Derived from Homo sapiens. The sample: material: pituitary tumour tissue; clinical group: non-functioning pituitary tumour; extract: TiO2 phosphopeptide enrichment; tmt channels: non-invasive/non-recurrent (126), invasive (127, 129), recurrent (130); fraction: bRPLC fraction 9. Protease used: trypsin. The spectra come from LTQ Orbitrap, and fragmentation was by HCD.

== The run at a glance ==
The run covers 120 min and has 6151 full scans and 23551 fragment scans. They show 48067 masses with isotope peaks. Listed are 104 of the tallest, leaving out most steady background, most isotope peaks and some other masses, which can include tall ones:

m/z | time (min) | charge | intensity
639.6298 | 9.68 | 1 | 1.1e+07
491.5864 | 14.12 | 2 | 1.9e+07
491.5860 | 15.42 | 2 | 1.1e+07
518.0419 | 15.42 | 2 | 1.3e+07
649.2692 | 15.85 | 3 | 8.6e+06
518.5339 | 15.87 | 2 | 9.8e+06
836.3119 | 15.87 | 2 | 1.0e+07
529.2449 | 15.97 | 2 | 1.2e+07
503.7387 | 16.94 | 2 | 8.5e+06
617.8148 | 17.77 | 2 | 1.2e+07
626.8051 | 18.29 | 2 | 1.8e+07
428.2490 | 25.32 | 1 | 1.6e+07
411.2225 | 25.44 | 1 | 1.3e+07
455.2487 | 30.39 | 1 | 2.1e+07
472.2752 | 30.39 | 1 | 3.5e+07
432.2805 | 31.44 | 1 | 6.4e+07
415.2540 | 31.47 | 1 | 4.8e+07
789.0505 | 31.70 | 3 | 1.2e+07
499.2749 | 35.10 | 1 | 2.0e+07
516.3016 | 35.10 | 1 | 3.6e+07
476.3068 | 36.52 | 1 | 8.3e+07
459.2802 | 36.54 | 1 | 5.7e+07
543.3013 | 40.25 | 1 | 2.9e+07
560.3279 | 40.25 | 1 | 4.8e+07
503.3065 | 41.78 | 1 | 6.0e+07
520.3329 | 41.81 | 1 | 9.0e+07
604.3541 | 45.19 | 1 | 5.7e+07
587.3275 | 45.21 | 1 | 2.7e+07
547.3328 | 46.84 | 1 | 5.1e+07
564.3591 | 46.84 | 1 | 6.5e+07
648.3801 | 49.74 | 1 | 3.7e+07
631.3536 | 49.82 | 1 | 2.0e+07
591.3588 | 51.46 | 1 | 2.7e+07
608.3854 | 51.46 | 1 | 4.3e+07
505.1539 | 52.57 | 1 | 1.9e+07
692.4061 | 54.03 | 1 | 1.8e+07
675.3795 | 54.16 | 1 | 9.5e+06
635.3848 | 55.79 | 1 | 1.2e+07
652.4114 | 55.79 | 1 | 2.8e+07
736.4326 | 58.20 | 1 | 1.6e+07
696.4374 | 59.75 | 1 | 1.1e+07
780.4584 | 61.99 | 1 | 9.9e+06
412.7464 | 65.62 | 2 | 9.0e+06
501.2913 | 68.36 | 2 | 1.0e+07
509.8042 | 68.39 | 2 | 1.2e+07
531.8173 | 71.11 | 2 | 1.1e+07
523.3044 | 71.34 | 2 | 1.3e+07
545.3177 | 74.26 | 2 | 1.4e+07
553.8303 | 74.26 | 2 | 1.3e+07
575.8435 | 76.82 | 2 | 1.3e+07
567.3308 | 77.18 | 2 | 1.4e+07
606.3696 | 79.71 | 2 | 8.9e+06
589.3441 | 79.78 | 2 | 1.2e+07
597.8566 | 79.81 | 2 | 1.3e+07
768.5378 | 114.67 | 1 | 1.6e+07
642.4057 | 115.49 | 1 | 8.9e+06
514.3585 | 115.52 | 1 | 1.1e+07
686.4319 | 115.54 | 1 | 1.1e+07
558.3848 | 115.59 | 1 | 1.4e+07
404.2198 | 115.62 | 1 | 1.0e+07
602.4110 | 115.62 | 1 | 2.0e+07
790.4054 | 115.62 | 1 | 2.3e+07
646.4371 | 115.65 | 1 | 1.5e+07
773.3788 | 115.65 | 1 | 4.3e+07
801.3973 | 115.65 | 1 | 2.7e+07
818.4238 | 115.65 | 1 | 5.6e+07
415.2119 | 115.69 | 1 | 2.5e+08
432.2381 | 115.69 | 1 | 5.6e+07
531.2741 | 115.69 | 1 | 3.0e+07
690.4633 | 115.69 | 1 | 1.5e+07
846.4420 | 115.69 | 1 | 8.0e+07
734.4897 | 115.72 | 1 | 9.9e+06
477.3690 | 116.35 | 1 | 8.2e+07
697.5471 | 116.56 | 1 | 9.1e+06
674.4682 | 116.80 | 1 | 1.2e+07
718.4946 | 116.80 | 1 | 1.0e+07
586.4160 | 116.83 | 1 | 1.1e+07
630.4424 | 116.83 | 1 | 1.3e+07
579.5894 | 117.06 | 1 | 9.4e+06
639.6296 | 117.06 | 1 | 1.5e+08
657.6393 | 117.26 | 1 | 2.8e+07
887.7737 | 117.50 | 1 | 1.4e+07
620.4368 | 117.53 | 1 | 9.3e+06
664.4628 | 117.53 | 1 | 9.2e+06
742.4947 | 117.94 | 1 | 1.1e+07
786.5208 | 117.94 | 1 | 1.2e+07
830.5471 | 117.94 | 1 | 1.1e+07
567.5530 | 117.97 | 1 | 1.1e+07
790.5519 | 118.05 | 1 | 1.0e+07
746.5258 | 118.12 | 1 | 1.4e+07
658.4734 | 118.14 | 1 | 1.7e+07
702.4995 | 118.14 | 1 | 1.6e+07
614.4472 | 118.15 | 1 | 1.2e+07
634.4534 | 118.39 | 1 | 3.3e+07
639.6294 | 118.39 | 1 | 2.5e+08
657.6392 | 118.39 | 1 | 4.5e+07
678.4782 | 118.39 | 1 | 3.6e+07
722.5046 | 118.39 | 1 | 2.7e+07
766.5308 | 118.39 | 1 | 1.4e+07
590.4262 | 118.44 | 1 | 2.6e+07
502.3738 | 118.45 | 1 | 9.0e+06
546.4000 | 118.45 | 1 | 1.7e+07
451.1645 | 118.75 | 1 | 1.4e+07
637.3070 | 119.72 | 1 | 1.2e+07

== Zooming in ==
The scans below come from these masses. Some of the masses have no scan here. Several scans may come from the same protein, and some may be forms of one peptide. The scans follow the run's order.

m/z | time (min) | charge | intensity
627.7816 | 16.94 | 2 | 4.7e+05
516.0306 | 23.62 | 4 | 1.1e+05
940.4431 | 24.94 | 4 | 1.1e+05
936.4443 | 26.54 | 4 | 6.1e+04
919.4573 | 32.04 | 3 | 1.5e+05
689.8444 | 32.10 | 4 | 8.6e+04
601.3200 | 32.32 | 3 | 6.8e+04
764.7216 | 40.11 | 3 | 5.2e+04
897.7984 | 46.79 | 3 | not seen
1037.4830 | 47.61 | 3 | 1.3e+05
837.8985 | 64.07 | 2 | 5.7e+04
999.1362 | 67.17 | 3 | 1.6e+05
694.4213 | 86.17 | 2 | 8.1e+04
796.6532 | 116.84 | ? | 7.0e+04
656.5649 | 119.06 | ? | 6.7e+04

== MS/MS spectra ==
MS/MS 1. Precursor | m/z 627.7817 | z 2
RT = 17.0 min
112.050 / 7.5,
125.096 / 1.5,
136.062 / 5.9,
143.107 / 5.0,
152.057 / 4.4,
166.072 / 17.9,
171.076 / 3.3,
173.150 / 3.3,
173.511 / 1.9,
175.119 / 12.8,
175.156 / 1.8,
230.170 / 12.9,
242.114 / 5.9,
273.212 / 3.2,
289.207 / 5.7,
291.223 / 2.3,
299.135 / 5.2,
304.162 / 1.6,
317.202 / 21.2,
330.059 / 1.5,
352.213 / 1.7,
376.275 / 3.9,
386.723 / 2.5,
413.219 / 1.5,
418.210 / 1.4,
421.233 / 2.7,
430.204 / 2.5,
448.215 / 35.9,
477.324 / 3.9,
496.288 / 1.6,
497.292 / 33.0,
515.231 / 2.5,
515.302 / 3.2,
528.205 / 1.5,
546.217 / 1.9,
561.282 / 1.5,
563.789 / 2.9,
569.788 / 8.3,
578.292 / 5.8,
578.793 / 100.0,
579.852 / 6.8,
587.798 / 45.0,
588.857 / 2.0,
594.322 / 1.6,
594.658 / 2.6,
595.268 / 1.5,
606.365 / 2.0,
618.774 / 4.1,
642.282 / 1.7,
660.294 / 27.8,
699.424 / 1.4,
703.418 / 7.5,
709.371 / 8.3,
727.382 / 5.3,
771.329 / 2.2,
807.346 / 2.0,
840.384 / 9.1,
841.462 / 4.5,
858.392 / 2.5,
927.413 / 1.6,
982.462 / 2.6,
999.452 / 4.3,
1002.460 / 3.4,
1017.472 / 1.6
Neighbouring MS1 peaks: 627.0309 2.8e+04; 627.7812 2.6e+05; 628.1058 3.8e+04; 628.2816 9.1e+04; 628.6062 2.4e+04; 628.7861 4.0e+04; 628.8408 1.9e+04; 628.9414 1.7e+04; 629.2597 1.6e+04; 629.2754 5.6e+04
Proposed peptide: (tmt)-SPT(ph)PDGSER (confidence 0.90); or (tmt)-S(ph)PTPDGSER (confidence 0.05)
Source protein: YTH domain-containing protein 1 (YTHDC1, Q96MU7)
Fragment assignments for the leading candidate: 175.119 -> y1 | 304.162 -> y2 | 448.215 -> y4 | 660.294 -> y6 | 317.202 -> b1 | 595.268 -> b3 | 807.346 -> b5 | 430.204 -> y4-H2O | 546.217 -> y5-NH3 | 642.282 -> y6-H2O | 840.384 -> y8-H3PO4 | 497.292 -> b3-H3PO4 | 709.371 -> b5-H3PO4 | 982.462 -> b8-H3PO4 | 289.207 -> a1 | 578.793 -> p-H3PO4²⁺ | 618.774 -> p-H2O²⁺ | 230.170 -> cleaved tag

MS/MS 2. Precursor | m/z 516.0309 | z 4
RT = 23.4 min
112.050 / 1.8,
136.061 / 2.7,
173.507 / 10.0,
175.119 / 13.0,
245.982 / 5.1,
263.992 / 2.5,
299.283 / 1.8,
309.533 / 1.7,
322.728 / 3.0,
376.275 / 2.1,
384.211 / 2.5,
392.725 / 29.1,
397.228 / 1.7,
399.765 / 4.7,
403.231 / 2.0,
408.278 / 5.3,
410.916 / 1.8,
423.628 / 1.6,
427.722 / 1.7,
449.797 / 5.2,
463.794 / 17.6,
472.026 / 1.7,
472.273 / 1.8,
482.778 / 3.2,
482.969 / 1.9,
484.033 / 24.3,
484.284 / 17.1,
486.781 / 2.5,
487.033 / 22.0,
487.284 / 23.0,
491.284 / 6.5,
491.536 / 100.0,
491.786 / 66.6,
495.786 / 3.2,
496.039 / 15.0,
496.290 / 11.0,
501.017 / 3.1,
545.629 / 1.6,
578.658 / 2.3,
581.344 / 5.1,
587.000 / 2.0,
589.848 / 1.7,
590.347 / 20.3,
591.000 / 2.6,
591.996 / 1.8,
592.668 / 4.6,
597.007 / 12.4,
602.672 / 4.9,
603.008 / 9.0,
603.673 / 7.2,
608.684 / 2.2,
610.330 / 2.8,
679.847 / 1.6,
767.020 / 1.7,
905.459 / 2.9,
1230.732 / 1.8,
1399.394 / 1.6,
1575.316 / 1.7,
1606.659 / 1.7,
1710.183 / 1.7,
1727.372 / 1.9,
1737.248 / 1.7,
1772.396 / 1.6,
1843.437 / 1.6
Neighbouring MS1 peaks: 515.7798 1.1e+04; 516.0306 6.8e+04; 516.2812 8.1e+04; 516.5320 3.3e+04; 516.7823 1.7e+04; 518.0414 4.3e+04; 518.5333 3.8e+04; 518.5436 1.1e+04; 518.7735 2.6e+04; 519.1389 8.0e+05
Proposed peptide: (tmt)-K(tmt)GPGQPSS(ph)PQRLDR (confidence 0.80); or (tmt)-K(tmt)GPGQPS(ph)SPQRLDR (confidence 0.10)
Source protein: CD2 antigen cytoplasmic tail-binding protein 2 (CD2BP2, O95400)
Fragment assignments for the leading candidate: 175.119 -> y1 | 403.231 -> y3 | 392.725 -> y6²⁺ | 322.728 -> b2²⁺ | 399.765 -> b4²⁺ | 463.794 -> b5²⁺ | 384.211 -> y6-NH3²⁺ | 590.347 -> b8-H3PO4²⁺ | 491.536 -> p-H3PO4⁴⁺ | 610.330 -> internal PQRLD | 491.786 -> p-H3PO4⁴⁺ isotope

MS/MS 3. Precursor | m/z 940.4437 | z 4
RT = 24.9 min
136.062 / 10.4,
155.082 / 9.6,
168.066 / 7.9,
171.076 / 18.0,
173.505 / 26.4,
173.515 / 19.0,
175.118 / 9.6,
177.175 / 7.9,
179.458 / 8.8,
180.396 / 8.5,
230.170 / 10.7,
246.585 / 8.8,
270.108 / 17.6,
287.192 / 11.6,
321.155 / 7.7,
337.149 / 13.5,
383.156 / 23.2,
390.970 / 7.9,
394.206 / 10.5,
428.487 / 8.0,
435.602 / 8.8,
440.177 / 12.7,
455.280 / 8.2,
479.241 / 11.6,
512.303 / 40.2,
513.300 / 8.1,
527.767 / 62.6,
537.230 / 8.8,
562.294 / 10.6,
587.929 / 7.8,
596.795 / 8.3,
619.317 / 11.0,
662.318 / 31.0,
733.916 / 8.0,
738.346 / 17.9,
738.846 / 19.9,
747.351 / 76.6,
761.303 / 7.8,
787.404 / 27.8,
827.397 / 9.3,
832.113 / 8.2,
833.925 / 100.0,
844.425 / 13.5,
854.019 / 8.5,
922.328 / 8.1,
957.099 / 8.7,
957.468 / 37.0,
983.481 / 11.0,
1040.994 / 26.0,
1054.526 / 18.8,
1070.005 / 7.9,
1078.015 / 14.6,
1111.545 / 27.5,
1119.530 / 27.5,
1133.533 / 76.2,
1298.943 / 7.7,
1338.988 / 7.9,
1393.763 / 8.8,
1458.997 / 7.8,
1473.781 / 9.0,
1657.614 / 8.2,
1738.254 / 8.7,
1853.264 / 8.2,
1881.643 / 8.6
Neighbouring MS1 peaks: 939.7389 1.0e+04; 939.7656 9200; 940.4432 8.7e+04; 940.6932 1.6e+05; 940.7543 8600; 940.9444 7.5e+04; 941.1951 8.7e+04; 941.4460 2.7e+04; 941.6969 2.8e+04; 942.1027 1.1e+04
Proposed peptide: (tmt)-GPAGP(ox)P(ox)GGP(ox)GDK(tmt)GDP(ox)GEDGQP(ox)GPDGPP(ox)GPAGTTGQR (confidence 0.35)
Source protein: Collagen alpha-2(V) chain (COL5A2, P05997), if the peptide is right
Fragment assignments: 175.118 -> y1 | 562.294 -> y5 | 619.317 -> y6 | 787.404 -> y8 | 394.206 -> y8²⁺ | 844.425 -> y9 | 957.468 -> y10 | 479.241 -> y10²⁺ | 1054.526 -> y11 | 527.767 -> y11²⁺ | 1111.545 -> y12 | 662.318 -> y14²⁺ | 747.351 -> y16²⁺ | 287.192 -> b1 | 455.280 -> b3 | 512.303 -> b4 | 833.925 -> b14²⁺ | 983.481 -> b17²⁺ | 1040.994 -> b18²⁺ | 1133.533 -> b20²⁺ | 827.397 -> y9-NH3 | 738.346 -> y16-H2O²⁺ | 1119.530 -> b11-H2O | 155.082 -> internal GP | 171.076 -> internal GP(ox) | 270.108 -> internal GPD | 383.156 -> internal P(ox)GPD | 440.177 -> internal P(ox)GPDG | 537.230 -> internal P(ox)GPDGP | 230.170 -> cleaved tag | 738.846 -> y16-H2O²⁺ isotope

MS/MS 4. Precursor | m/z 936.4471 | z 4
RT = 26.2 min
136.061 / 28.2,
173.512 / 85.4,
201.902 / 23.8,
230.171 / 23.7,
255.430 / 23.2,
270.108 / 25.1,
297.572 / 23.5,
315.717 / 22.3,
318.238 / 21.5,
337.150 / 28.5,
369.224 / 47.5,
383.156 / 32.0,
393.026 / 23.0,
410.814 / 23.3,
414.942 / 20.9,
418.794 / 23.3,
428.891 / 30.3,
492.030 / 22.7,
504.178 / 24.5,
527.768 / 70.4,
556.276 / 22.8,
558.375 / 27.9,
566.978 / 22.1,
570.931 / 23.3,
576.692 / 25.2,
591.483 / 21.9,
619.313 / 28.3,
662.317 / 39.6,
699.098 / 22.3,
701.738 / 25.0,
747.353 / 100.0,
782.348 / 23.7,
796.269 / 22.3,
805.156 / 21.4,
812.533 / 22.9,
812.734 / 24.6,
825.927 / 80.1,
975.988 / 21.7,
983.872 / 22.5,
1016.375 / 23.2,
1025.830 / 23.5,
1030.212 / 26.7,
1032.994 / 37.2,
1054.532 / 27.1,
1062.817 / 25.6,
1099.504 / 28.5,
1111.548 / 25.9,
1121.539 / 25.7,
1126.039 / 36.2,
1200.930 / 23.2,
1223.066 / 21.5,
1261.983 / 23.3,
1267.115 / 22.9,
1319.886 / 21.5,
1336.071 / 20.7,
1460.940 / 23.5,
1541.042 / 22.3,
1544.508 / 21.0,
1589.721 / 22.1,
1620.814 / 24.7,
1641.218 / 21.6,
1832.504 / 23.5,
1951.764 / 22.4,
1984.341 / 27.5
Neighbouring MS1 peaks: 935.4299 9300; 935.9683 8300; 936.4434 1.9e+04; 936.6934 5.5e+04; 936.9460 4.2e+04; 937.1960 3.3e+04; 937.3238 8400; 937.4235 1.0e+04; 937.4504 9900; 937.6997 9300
Proposed peptide: (tmt)-GPAGP(ox)P(ox)GGPGDK(tmt)GDP(ox)GEDGQP(ox)GPDGP(ox)PGPAGTTGQR (confidence 0.05); or (tmt)-GP(ox)AGPPGGP(ox)GDK(tmt)GDP(ox)GEDGQP(ox)GPDGP(ox)PGPAGTTGQR (confidence 0.05); or (tmt)-GPAGP(ox)PGGP(ox)GDK(tmt)GDP(ox)GEDGQP(ox)GPDGP(ox)PGPAGTTGQR (confidence 0.05); or (tmt)-GP(ox)AGPP(ox)GGPGDK(tmt)GDP(ox)GEDGQP(ox)GPDGP(ox)PGPAGTTGQR (confidence 0.05)
Source protein: Collagen alpha-2(V) chain (COL5A2, P05997), if the peptide is right
Fragment assignments for the leading candidate: 619.313 -> y6 | 1054.532 -> y11 | 527.768 -> y11²⁺ | 1111.548 -> y12 | 556.276 -> y12²⁺ | 662.317 -> y14²⁺ | 747.353 -> y16²⁺ | 1121.539 -> b11 | 825.927 -> b14²⁺ | 1032.994 -> b18²⁺ | 270.108 -> internal PGD | 383.156 -> internal P(ox)GPD | 230.171 -> cleaved tag

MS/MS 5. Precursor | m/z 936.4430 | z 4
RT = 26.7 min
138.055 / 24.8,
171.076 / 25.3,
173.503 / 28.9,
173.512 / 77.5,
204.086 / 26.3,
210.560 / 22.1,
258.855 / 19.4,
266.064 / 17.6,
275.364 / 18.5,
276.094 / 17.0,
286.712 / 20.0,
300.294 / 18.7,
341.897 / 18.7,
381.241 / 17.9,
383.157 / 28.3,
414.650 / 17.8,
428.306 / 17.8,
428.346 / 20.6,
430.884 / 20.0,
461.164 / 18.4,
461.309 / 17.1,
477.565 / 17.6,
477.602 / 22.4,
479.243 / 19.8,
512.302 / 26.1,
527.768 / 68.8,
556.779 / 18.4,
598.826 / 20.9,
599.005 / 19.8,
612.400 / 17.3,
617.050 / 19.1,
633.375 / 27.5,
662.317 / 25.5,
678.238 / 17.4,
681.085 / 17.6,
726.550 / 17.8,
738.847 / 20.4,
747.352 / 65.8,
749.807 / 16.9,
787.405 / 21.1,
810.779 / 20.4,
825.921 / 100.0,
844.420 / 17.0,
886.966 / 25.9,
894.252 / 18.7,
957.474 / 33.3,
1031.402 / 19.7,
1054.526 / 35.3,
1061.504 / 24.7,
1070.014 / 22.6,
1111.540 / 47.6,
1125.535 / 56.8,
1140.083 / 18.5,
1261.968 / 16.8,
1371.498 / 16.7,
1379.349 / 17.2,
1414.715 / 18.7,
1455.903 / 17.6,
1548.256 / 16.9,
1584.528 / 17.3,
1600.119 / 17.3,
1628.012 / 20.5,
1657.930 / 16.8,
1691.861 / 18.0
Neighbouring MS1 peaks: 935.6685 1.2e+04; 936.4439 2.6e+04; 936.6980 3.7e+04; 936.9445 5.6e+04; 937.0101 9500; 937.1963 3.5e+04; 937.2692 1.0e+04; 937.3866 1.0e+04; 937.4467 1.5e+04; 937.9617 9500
Proposed peptide: (tmt)-GPAGPP(ox)GGP(ox)GDK(tmt)GDP(ox)GEDGQP(ox)GPDGPP(ox)GPAGTTGQR (confidence 0.35)
Source protein: Collagen alpha-2(V) chain (COL5A2, P05997), if the peptide is right
Fragment assignments: 787.405 -> y8 | 844.420 -> y9 | 957.474 -> y10 | 479.243 -> y10²⁺ | 1054.526 -> y11 | 527.768 -> y11²⁺ | 1111.540 -> y12 | 662.317 -> y14²⁺ | 747.352 -> y16²⁺ | 512.302 -> b4 | 825.921 -> b14²⁺ | 1061.504 -> b19²⁺ | 1125.535 -> b20²⁺ | 383.157 -> internal P(ox)GPD

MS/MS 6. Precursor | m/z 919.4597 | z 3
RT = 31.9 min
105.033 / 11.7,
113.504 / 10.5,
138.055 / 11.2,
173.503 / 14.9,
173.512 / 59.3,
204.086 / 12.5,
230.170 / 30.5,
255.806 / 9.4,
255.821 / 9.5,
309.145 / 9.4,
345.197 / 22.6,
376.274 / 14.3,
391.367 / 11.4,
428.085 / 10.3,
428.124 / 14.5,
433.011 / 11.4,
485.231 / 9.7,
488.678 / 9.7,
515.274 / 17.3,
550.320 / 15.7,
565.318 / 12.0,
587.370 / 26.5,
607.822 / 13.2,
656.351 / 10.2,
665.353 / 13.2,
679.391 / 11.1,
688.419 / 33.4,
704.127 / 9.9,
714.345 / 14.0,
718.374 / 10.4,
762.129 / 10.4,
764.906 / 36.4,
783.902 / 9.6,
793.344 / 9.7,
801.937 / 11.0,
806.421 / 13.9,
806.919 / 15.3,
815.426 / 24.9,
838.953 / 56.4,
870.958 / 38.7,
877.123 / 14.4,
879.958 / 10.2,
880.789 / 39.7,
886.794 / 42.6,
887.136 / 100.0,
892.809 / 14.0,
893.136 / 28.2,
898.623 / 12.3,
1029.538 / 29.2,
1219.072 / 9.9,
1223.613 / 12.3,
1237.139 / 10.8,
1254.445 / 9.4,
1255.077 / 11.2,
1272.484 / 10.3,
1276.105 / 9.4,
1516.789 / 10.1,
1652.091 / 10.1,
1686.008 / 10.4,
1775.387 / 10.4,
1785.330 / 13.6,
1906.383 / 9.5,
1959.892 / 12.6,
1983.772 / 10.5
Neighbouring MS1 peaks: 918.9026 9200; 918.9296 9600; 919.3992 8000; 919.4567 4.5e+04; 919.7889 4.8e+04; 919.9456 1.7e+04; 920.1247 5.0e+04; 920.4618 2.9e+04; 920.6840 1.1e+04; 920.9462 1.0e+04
Proposed peptide: (tmt)-DS(ph)PSK(tmt)SSAEAQTPEDTPNK(tmt) (confidence 0.30); or (tmt)-DSPSK(tmt)SS(ph)AEAQTPEDTPNK(tmt) (confidence 0.25); or (tmt)-DSPSK(tmt)S(ph)SAEAQTPEDTPNK(tmt) (confidence 0.20); or (tmt)-DSPS(ph)K(tmt)SSAEAQTPEDTPNK(tmt) (confidence 0.15)
Source protein: Trans-Golgi network integral membrane protein 2 (TGOLN2, O43493)
Fragment assignments for the leading candidate: 376.274 -> y1 | 587.370 -> y3 | 688.419 -> y4 | 1029.538 -> y7 | 515.274 -> y7²⁺ | 345.197 -> b1 | 714.345 -> b9²⁺ | 565.318 -> b7-H3PO4²⁺ | 764.906 -> b11-H3PO4²⁺ | 815.426 -> b12-H3PO4²⁺ | 886.794 -> p-H3PO4³⁺ | 230.170 -> cleaved tag | 887.136 -> p-H3PO4³⁺ isotope

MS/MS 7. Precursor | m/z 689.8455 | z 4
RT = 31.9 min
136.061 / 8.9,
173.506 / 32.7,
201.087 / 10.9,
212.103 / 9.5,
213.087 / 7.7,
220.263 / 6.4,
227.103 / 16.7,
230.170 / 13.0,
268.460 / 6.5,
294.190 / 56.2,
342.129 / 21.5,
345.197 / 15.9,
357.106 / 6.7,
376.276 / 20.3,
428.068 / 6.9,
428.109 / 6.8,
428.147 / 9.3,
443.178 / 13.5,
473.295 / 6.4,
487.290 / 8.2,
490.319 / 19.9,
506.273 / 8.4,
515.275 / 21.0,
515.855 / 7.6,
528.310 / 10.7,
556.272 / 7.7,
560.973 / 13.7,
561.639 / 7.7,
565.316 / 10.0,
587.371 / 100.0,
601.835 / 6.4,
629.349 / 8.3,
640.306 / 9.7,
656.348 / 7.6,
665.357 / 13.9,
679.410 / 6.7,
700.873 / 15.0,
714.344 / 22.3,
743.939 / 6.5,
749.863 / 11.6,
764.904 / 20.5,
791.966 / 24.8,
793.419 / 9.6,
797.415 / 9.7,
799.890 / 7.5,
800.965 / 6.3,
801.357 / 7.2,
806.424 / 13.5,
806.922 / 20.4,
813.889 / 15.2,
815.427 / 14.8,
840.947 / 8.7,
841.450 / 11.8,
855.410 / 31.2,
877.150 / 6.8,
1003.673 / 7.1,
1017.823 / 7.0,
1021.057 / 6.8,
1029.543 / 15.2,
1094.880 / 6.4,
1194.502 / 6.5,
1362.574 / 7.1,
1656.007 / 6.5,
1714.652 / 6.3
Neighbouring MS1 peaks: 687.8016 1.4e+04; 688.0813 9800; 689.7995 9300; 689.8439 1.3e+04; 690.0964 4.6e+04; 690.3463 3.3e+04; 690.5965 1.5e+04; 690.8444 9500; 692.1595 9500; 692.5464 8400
Proposed peptide: (tmt)-DSPSK(tmt)SS(ph)AEAQTPEDTPNK(tmt) (confidence 0.50); or (tmt)-DSPSK(tmt)S(ph)SAEAQTPEDTPNK(tmt) (confidence 0.35); or (tmt)-DS(ph)PSK(tmt)SSAEAQTPEDTPNK(tmt) (confidence 0.10)
Source protein: Trans-Golgi network integral membrane protein 2 (TGOLN2, O43493)
Fragment assignments for the leading candidate: 376.276 -> y1 | 490.319 -> y2 | 587.371 -> y3 | 294.190 -> y3²⁺ | 1029.543 -> y7 | 515.275 -> y7²⁺ | 345.197 -> b1 | 487.290 -> b5²⁺ | 714.344 -> b9²⁺ | 749.863 -> b10²⁺ | 813.889 -> b11²⁺ | 473.295 -> y2-NH3 | 506.273 -> y7-H2O²⁺ | 799.890 -> y13-H3PO4²⁺ | 565.316 -> b7-H3PO4²⁺ | 700.873 -> b10-H3PO4²⁺ | 764.904 -> b11-H3PO4²⁺ | 815.427 -> b12-H3PO4²⁺ | 855.410 -> b12-H2O²⁺ | 201.087 -> internal AE | 212.103 -> internal PN | 227.103 -> internal PE | 342.129 -> internal PED | 443.178 -> internal TPED | 230.170 -> cleaved tag

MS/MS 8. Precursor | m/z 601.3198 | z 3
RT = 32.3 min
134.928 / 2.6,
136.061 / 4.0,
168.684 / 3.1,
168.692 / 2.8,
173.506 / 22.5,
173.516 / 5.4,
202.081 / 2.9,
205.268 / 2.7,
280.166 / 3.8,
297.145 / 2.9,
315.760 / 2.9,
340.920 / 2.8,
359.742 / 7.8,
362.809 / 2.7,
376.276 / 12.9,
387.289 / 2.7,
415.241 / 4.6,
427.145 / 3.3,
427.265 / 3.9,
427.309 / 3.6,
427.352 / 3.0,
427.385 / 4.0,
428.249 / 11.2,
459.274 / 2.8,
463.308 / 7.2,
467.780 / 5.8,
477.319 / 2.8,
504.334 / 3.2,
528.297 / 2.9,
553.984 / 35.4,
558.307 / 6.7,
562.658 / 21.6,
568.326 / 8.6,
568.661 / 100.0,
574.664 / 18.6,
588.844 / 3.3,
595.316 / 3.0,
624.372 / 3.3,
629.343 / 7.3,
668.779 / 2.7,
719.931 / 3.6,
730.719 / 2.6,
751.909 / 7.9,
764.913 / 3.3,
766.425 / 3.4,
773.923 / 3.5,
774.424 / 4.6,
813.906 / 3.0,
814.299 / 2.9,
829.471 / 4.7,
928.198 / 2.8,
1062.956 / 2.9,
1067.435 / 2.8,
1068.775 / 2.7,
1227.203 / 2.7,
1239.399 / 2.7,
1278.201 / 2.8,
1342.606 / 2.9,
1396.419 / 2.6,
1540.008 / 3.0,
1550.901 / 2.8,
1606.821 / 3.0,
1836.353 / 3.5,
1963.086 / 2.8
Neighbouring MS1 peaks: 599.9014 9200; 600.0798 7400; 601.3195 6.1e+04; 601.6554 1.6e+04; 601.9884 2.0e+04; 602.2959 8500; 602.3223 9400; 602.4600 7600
Proposed peptide: (tmt)-QTS(ph)IETDRVSK(tmt) (confidence 0.95)
Source protein: Rab5 GDP/GTP exchange factor (RABGEF1, Q9UJ41)
Fragment assignments: 376.276 -> y1 | 463.308 -> y2 | 359.742 -> y4²⁺ | 467.780 -> y6²⁺ | 588.844 -> y8²⁺ | 459.274 -> b2 | 528.297 -> b3-H3PO4 | 568.661 -> p-H3PO4³⁺ | 595.316 -> p-H2O³⁺

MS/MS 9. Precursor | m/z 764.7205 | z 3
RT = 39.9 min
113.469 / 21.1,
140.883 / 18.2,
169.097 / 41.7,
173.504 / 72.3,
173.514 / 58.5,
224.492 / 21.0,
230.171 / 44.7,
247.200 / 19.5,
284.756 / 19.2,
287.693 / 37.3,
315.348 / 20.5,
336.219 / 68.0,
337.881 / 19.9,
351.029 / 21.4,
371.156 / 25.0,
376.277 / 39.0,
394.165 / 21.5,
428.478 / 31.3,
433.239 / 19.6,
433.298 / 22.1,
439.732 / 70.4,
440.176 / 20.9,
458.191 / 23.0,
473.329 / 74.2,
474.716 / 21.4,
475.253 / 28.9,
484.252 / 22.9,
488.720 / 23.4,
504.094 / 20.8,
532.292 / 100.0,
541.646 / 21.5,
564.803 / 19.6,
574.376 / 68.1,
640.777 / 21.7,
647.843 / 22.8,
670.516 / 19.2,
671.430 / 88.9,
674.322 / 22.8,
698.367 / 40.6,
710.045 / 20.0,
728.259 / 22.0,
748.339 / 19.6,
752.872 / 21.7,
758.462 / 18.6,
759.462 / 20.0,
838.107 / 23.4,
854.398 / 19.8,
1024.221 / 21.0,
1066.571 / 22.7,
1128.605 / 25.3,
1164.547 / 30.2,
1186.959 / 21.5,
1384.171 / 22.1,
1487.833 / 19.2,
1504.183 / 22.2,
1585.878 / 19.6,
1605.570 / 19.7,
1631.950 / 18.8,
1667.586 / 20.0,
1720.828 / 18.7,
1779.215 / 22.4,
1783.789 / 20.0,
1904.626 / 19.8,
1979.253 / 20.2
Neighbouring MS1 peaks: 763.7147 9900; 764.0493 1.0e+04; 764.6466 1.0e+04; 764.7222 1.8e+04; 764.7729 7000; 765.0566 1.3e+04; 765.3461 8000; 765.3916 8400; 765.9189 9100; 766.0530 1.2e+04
Proposed peptide: (tmt)-SSQPS(ph)PTAVPASDSPPTK(tmt) (confidence 0.85)
Source protein: MAP7 domain-containing protein 1 (MAP7D1, Q3KQU3)
Fragment assignments: 376.277 -> y1 | 574.376 -> y3 | 287.693 -> y3²⁺ | 671.430 -> y4 | 336.219 -> y4²⁺ | 758.462 -> y5 | 1128.605 -> y9 | 564.803 -> y9²⁺ | 532.292 -> b3 | 1164.547 -> b9 | 698.367 -> b5-H3PO4 | 1066.571 -> b9-H3PO4 | 371.156 -> internal PASD | 458.191 -> internal PASDS | 230.171 -> cleaved tag

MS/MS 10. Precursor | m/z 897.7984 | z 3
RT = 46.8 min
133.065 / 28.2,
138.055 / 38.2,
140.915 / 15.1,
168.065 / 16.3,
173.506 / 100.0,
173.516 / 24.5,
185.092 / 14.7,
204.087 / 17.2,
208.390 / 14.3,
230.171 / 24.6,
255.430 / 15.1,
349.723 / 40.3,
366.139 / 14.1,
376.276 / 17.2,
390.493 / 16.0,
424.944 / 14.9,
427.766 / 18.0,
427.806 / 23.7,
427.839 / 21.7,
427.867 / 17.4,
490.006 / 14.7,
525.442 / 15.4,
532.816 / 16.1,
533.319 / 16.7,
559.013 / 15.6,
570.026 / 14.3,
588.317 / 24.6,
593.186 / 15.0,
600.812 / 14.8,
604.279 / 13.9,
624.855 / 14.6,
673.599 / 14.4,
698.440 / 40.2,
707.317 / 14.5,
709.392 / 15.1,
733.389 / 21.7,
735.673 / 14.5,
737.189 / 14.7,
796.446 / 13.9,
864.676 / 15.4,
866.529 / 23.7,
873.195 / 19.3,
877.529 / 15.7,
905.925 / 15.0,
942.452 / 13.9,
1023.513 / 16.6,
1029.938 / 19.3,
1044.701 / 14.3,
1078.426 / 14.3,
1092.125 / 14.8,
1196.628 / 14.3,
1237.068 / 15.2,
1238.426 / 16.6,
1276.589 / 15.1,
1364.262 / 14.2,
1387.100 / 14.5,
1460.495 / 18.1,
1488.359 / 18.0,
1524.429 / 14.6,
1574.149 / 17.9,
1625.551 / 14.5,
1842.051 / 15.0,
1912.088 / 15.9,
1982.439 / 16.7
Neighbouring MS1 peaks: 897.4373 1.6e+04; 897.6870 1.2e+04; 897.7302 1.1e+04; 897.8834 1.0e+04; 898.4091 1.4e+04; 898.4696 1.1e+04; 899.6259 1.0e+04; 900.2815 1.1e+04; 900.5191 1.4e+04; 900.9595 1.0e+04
Proposed peptide: (tmt)-ESAAPAS(ph)PAPSPAPSPTPAPPQK(tmt) (confidence 0.85)
Source protein: MAP7 domain-containing protein 1 (MAP7D1, Q3KQU3)
Fragment assignments: 376.276 -> y1 | 698.440 -> y4 | 349.723 -> y4²⁺ | 866.529 -> y6 | 532.816 -> y8²⁺ | 624.855 -> y10²⁺ | 588.317 -> b4 | 230.171 -> cleaved tag | 533.319 -> y8²⁺ isotope

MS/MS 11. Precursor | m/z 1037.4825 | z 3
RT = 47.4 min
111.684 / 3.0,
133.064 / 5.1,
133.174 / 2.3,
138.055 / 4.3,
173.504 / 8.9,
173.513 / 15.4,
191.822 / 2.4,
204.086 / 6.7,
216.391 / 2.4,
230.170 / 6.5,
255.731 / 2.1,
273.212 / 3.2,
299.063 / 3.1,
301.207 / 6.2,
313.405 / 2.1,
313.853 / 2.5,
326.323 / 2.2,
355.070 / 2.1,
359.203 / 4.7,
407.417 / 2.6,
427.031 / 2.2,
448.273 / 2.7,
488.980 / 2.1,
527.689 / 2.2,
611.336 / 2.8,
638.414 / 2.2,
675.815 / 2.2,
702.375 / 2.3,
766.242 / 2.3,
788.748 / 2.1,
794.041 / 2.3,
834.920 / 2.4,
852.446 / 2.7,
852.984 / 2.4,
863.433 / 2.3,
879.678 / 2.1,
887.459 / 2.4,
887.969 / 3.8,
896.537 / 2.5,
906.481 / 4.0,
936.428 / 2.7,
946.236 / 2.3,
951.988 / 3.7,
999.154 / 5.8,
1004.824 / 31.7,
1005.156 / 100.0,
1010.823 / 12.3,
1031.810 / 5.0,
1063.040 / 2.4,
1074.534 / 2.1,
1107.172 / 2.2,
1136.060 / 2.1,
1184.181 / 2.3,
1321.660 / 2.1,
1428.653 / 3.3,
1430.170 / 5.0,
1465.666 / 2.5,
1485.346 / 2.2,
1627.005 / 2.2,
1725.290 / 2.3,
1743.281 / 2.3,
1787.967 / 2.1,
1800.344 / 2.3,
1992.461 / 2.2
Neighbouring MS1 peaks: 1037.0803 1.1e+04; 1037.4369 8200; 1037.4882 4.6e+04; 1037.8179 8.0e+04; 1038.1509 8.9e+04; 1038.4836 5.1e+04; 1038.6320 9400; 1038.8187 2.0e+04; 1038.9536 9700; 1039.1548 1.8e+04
Proposed peptide: (tmt)-AFYGS(ph)EEDEAK(tmt)GAGSEETAAAAAPSR (confidence 0.40); or (tmt)-AFY(ph)GSEEDEAK(tmt)GAGSEETAAAAAPSR (confidence 0.10)
Source protein: AP-3 complex subunit beta-2 (AP3B2, Q13367), if the peptide is right
Fragment assignments for the leading candidate: 359.203 -> y3 | 887.459 -> y17²⁺ | 951.988 -> y18²⁺ | 301.207 -> b1 | 448.273 -> b2 | 611.336 -> b3 | 273.212 -> a1 | 1004.824 -> p-H3PO4³⁺ | 1031.810 -> p-NH3³⁺ | 230.170 -> cleaved tag | 1005.156 -> p-H3PO4³⁺ isotope

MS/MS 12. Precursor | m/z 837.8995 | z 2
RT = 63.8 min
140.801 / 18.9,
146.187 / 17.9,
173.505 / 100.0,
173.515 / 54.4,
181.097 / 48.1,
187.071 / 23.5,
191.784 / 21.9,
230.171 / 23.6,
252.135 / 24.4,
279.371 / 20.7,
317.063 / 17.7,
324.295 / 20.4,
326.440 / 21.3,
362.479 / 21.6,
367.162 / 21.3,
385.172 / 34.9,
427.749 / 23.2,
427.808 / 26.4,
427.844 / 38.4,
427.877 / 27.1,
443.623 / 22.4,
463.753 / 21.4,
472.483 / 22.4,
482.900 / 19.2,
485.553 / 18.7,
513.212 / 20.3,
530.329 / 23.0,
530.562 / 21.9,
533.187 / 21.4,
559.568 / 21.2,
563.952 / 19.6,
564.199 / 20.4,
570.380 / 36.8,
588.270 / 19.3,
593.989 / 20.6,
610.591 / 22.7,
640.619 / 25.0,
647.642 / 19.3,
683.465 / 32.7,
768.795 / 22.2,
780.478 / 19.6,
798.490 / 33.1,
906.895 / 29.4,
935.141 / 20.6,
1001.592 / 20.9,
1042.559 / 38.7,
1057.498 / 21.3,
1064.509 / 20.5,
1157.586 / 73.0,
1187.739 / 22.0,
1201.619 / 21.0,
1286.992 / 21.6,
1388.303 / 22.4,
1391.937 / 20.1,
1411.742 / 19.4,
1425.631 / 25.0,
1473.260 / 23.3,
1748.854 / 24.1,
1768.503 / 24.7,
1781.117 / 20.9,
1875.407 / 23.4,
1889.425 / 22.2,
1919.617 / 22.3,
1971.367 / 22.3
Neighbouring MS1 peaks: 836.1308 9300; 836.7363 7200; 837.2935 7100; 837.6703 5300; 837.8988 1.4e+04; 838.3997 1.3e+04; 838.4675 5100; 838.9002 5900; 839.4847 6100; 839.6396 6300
Proposed peptide: (tmt)-LGLGIDEDDPTADD (confidence 0.65)
Source protein: Heat shock protein HSP 90-alpha (HSP90AA1, P07900), if the peptide is right
Fragment assignments: 570.380 -> b4 | 683.465 -> b5 | 798.490 -> b6 | 1042.559 -> b8 | 1157.586 -> b9 | 780.478 -> b6-H2O | 230.171 -> cleaved tag

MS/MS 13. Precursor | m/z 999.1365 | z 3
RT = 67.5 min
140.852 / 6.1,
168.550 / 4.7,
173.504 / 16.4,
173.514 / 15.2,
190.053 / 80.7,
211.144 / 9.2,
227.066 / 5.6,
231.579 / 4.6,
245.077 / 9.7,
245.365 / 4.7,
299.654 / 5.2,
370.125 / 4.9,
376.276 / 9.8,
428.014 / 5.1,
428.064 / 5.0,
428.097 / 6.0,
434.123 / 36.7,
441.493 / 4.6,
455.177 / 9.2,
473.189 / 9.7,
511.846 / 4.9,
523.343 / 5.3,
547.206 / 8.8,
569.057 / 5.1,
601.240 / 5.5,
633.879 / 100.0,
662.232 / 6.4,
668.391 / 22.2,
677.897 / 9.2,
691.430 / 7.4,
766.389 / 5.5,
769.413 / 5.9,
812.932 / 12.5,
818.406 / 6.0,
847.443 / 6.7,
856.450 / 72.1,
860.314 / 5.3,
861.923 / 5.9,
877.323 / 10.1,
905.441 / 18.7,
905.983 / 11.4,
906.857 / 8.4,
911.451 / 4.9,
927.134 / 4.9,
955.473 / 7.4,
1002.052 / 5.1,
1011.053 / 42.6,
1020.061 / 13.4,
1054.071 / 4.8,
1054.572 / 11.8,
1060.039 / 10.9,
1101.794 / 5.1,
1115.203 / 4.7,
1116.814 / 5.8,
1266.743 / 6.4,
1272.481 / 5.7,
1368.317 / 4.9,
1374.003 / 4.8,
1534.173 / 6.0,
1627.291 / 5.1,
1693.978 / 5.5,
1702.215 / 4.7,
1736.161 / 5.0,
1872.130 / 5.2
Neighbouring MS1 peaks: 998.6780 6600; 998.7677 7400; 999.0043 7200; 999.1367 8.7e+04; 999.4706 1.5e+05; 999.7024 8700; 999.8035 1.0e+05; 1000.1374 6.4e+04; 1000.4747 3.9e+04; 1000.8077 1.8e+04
Proposed peptide: (ac)-M(ox)EDLDQSPLVSSSDS(ph)PPRPQPAFK(tmt) (confidence 0.98)
Source protein: Reticulon-4 (RTN4, Q9NQC3)
Fragment assignments: 376.276 -> y1 | 523.343 -> y2 | 691.430 -> y4 | 1266.743 -> y9 | 633.879 -> y9²⁺ | 818.406 -> y12²⁺ | 861.923 -> y13²⁺ | 905.441 -> y14²⁺ | 1060.039 -> y17²⁺ | 190.053 -> b1 | 434.123 -> b3 | 547.206 -> b4 | 662.232 -> b5 | 877.323 -> b7 | 668.391 -> y10-H3PO4²⁺ | 769.413 -> y12-H3PO4²⁺ | 812.932 -> y13-H3PO4²⁺ | 856.450 -> y14-H3PO4²⁺ | 905.983 -> y15-H3PO4²⁺ | 1011.053 -> y17-H3PO4²⁺ | 1054.572 -> y18-H3PO4²⁺ | 370.125 -> b3-CH4SO | 211.144 -> internal PL | 227.066 -> internal ED-H2O | 245.077 -> internal ED | 473.189 -> internal EDLD

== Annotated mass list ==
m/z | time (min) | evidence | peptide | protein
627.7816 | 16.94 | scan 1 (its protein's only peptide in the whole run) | (tmt)-SPT(ph)PDGSER (site uncertain) | YTHDC1 (rests on one peptide)
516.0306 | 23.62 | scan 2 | (tmt)-K(tmt)GPGQPSS(ph)PQRLDR (site uncertain) | CD2BP2
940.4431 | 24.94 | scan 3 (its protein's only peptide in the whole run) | (tmt)-GPAGP(ox)P(ox)GGP(ox)GDK(tmt)GDP(ox)GEDGQP(ox)GPDGPP(ox)GPAGTTGQR (only a guess) | COL5A2, if the peptide is right (rests on one peptide)
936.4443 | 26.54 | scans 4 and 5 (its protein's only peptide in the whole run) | (tmt)-GPAGPP(ox)GGP(ox)GDK(tmt)GDP(ox)GEDGQP(ox)GPDGPP(ox)GPAGTTGQR (only a guess) | COL5A2, if the peptide is right (rests on one peptide)
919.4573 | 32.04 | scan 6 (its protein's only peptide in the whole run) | (tmt)-DS(ph)PSK(tmt)SSAEAQTPEDTPNK(tmt) (site uncertain) | TGOLN2 (rests on one peptide)
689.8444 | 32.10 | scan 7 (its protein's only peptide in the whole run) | (tmt)-DSPSK(tmt)SS(ph)AEAQTPEDTPNK(tmt) (site uncertain) | TGOLN2 (rests on one peptide)
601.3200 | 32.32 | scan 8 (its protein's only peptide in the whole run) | (tmt)-QTS(ph)IETDRVSK(tmt) | RABGEF1 (rests on one peptide)
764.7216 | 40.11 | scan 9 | (tmt)-SSQPS(ph)PTAVPASDSPPTK(tmt) | MAP7D1
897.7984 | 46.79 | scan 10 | (tmt)-ESAAPAS(ph)PAPSPAPSPTPAPPQK(tmt) | MAP7D1
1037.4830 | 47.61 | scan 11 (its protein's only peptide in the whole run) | (tmt)-AFYGS(ph)EEDEAK(tmt)GAGSEETAAAAAPSR (only a guess) | AP3B2, if the peptide is right (rests on one peptide)
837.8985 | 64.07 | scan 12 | (tmt)-LGLGIDEDDPTADD (uncertain) | HSP90AA1, if the peptide is right
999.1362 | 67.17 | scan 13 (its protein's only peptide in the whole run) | (ac)-M(ox)EDLDQSPLVSSSDS(ph)PPRPQPAFK(tmt) | RTN4 (rests on one peptide)
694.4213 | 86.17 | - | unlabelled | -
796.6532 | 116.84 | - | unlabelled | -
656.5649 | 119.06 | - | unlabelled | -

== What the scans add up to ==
- Scans 9 and 10: 2 peptides of MAP7 domain-containing protein 1 (MAP7D1, Q3KQU3). These scans cover residues 112-129 and 538-560 of its 841 residues.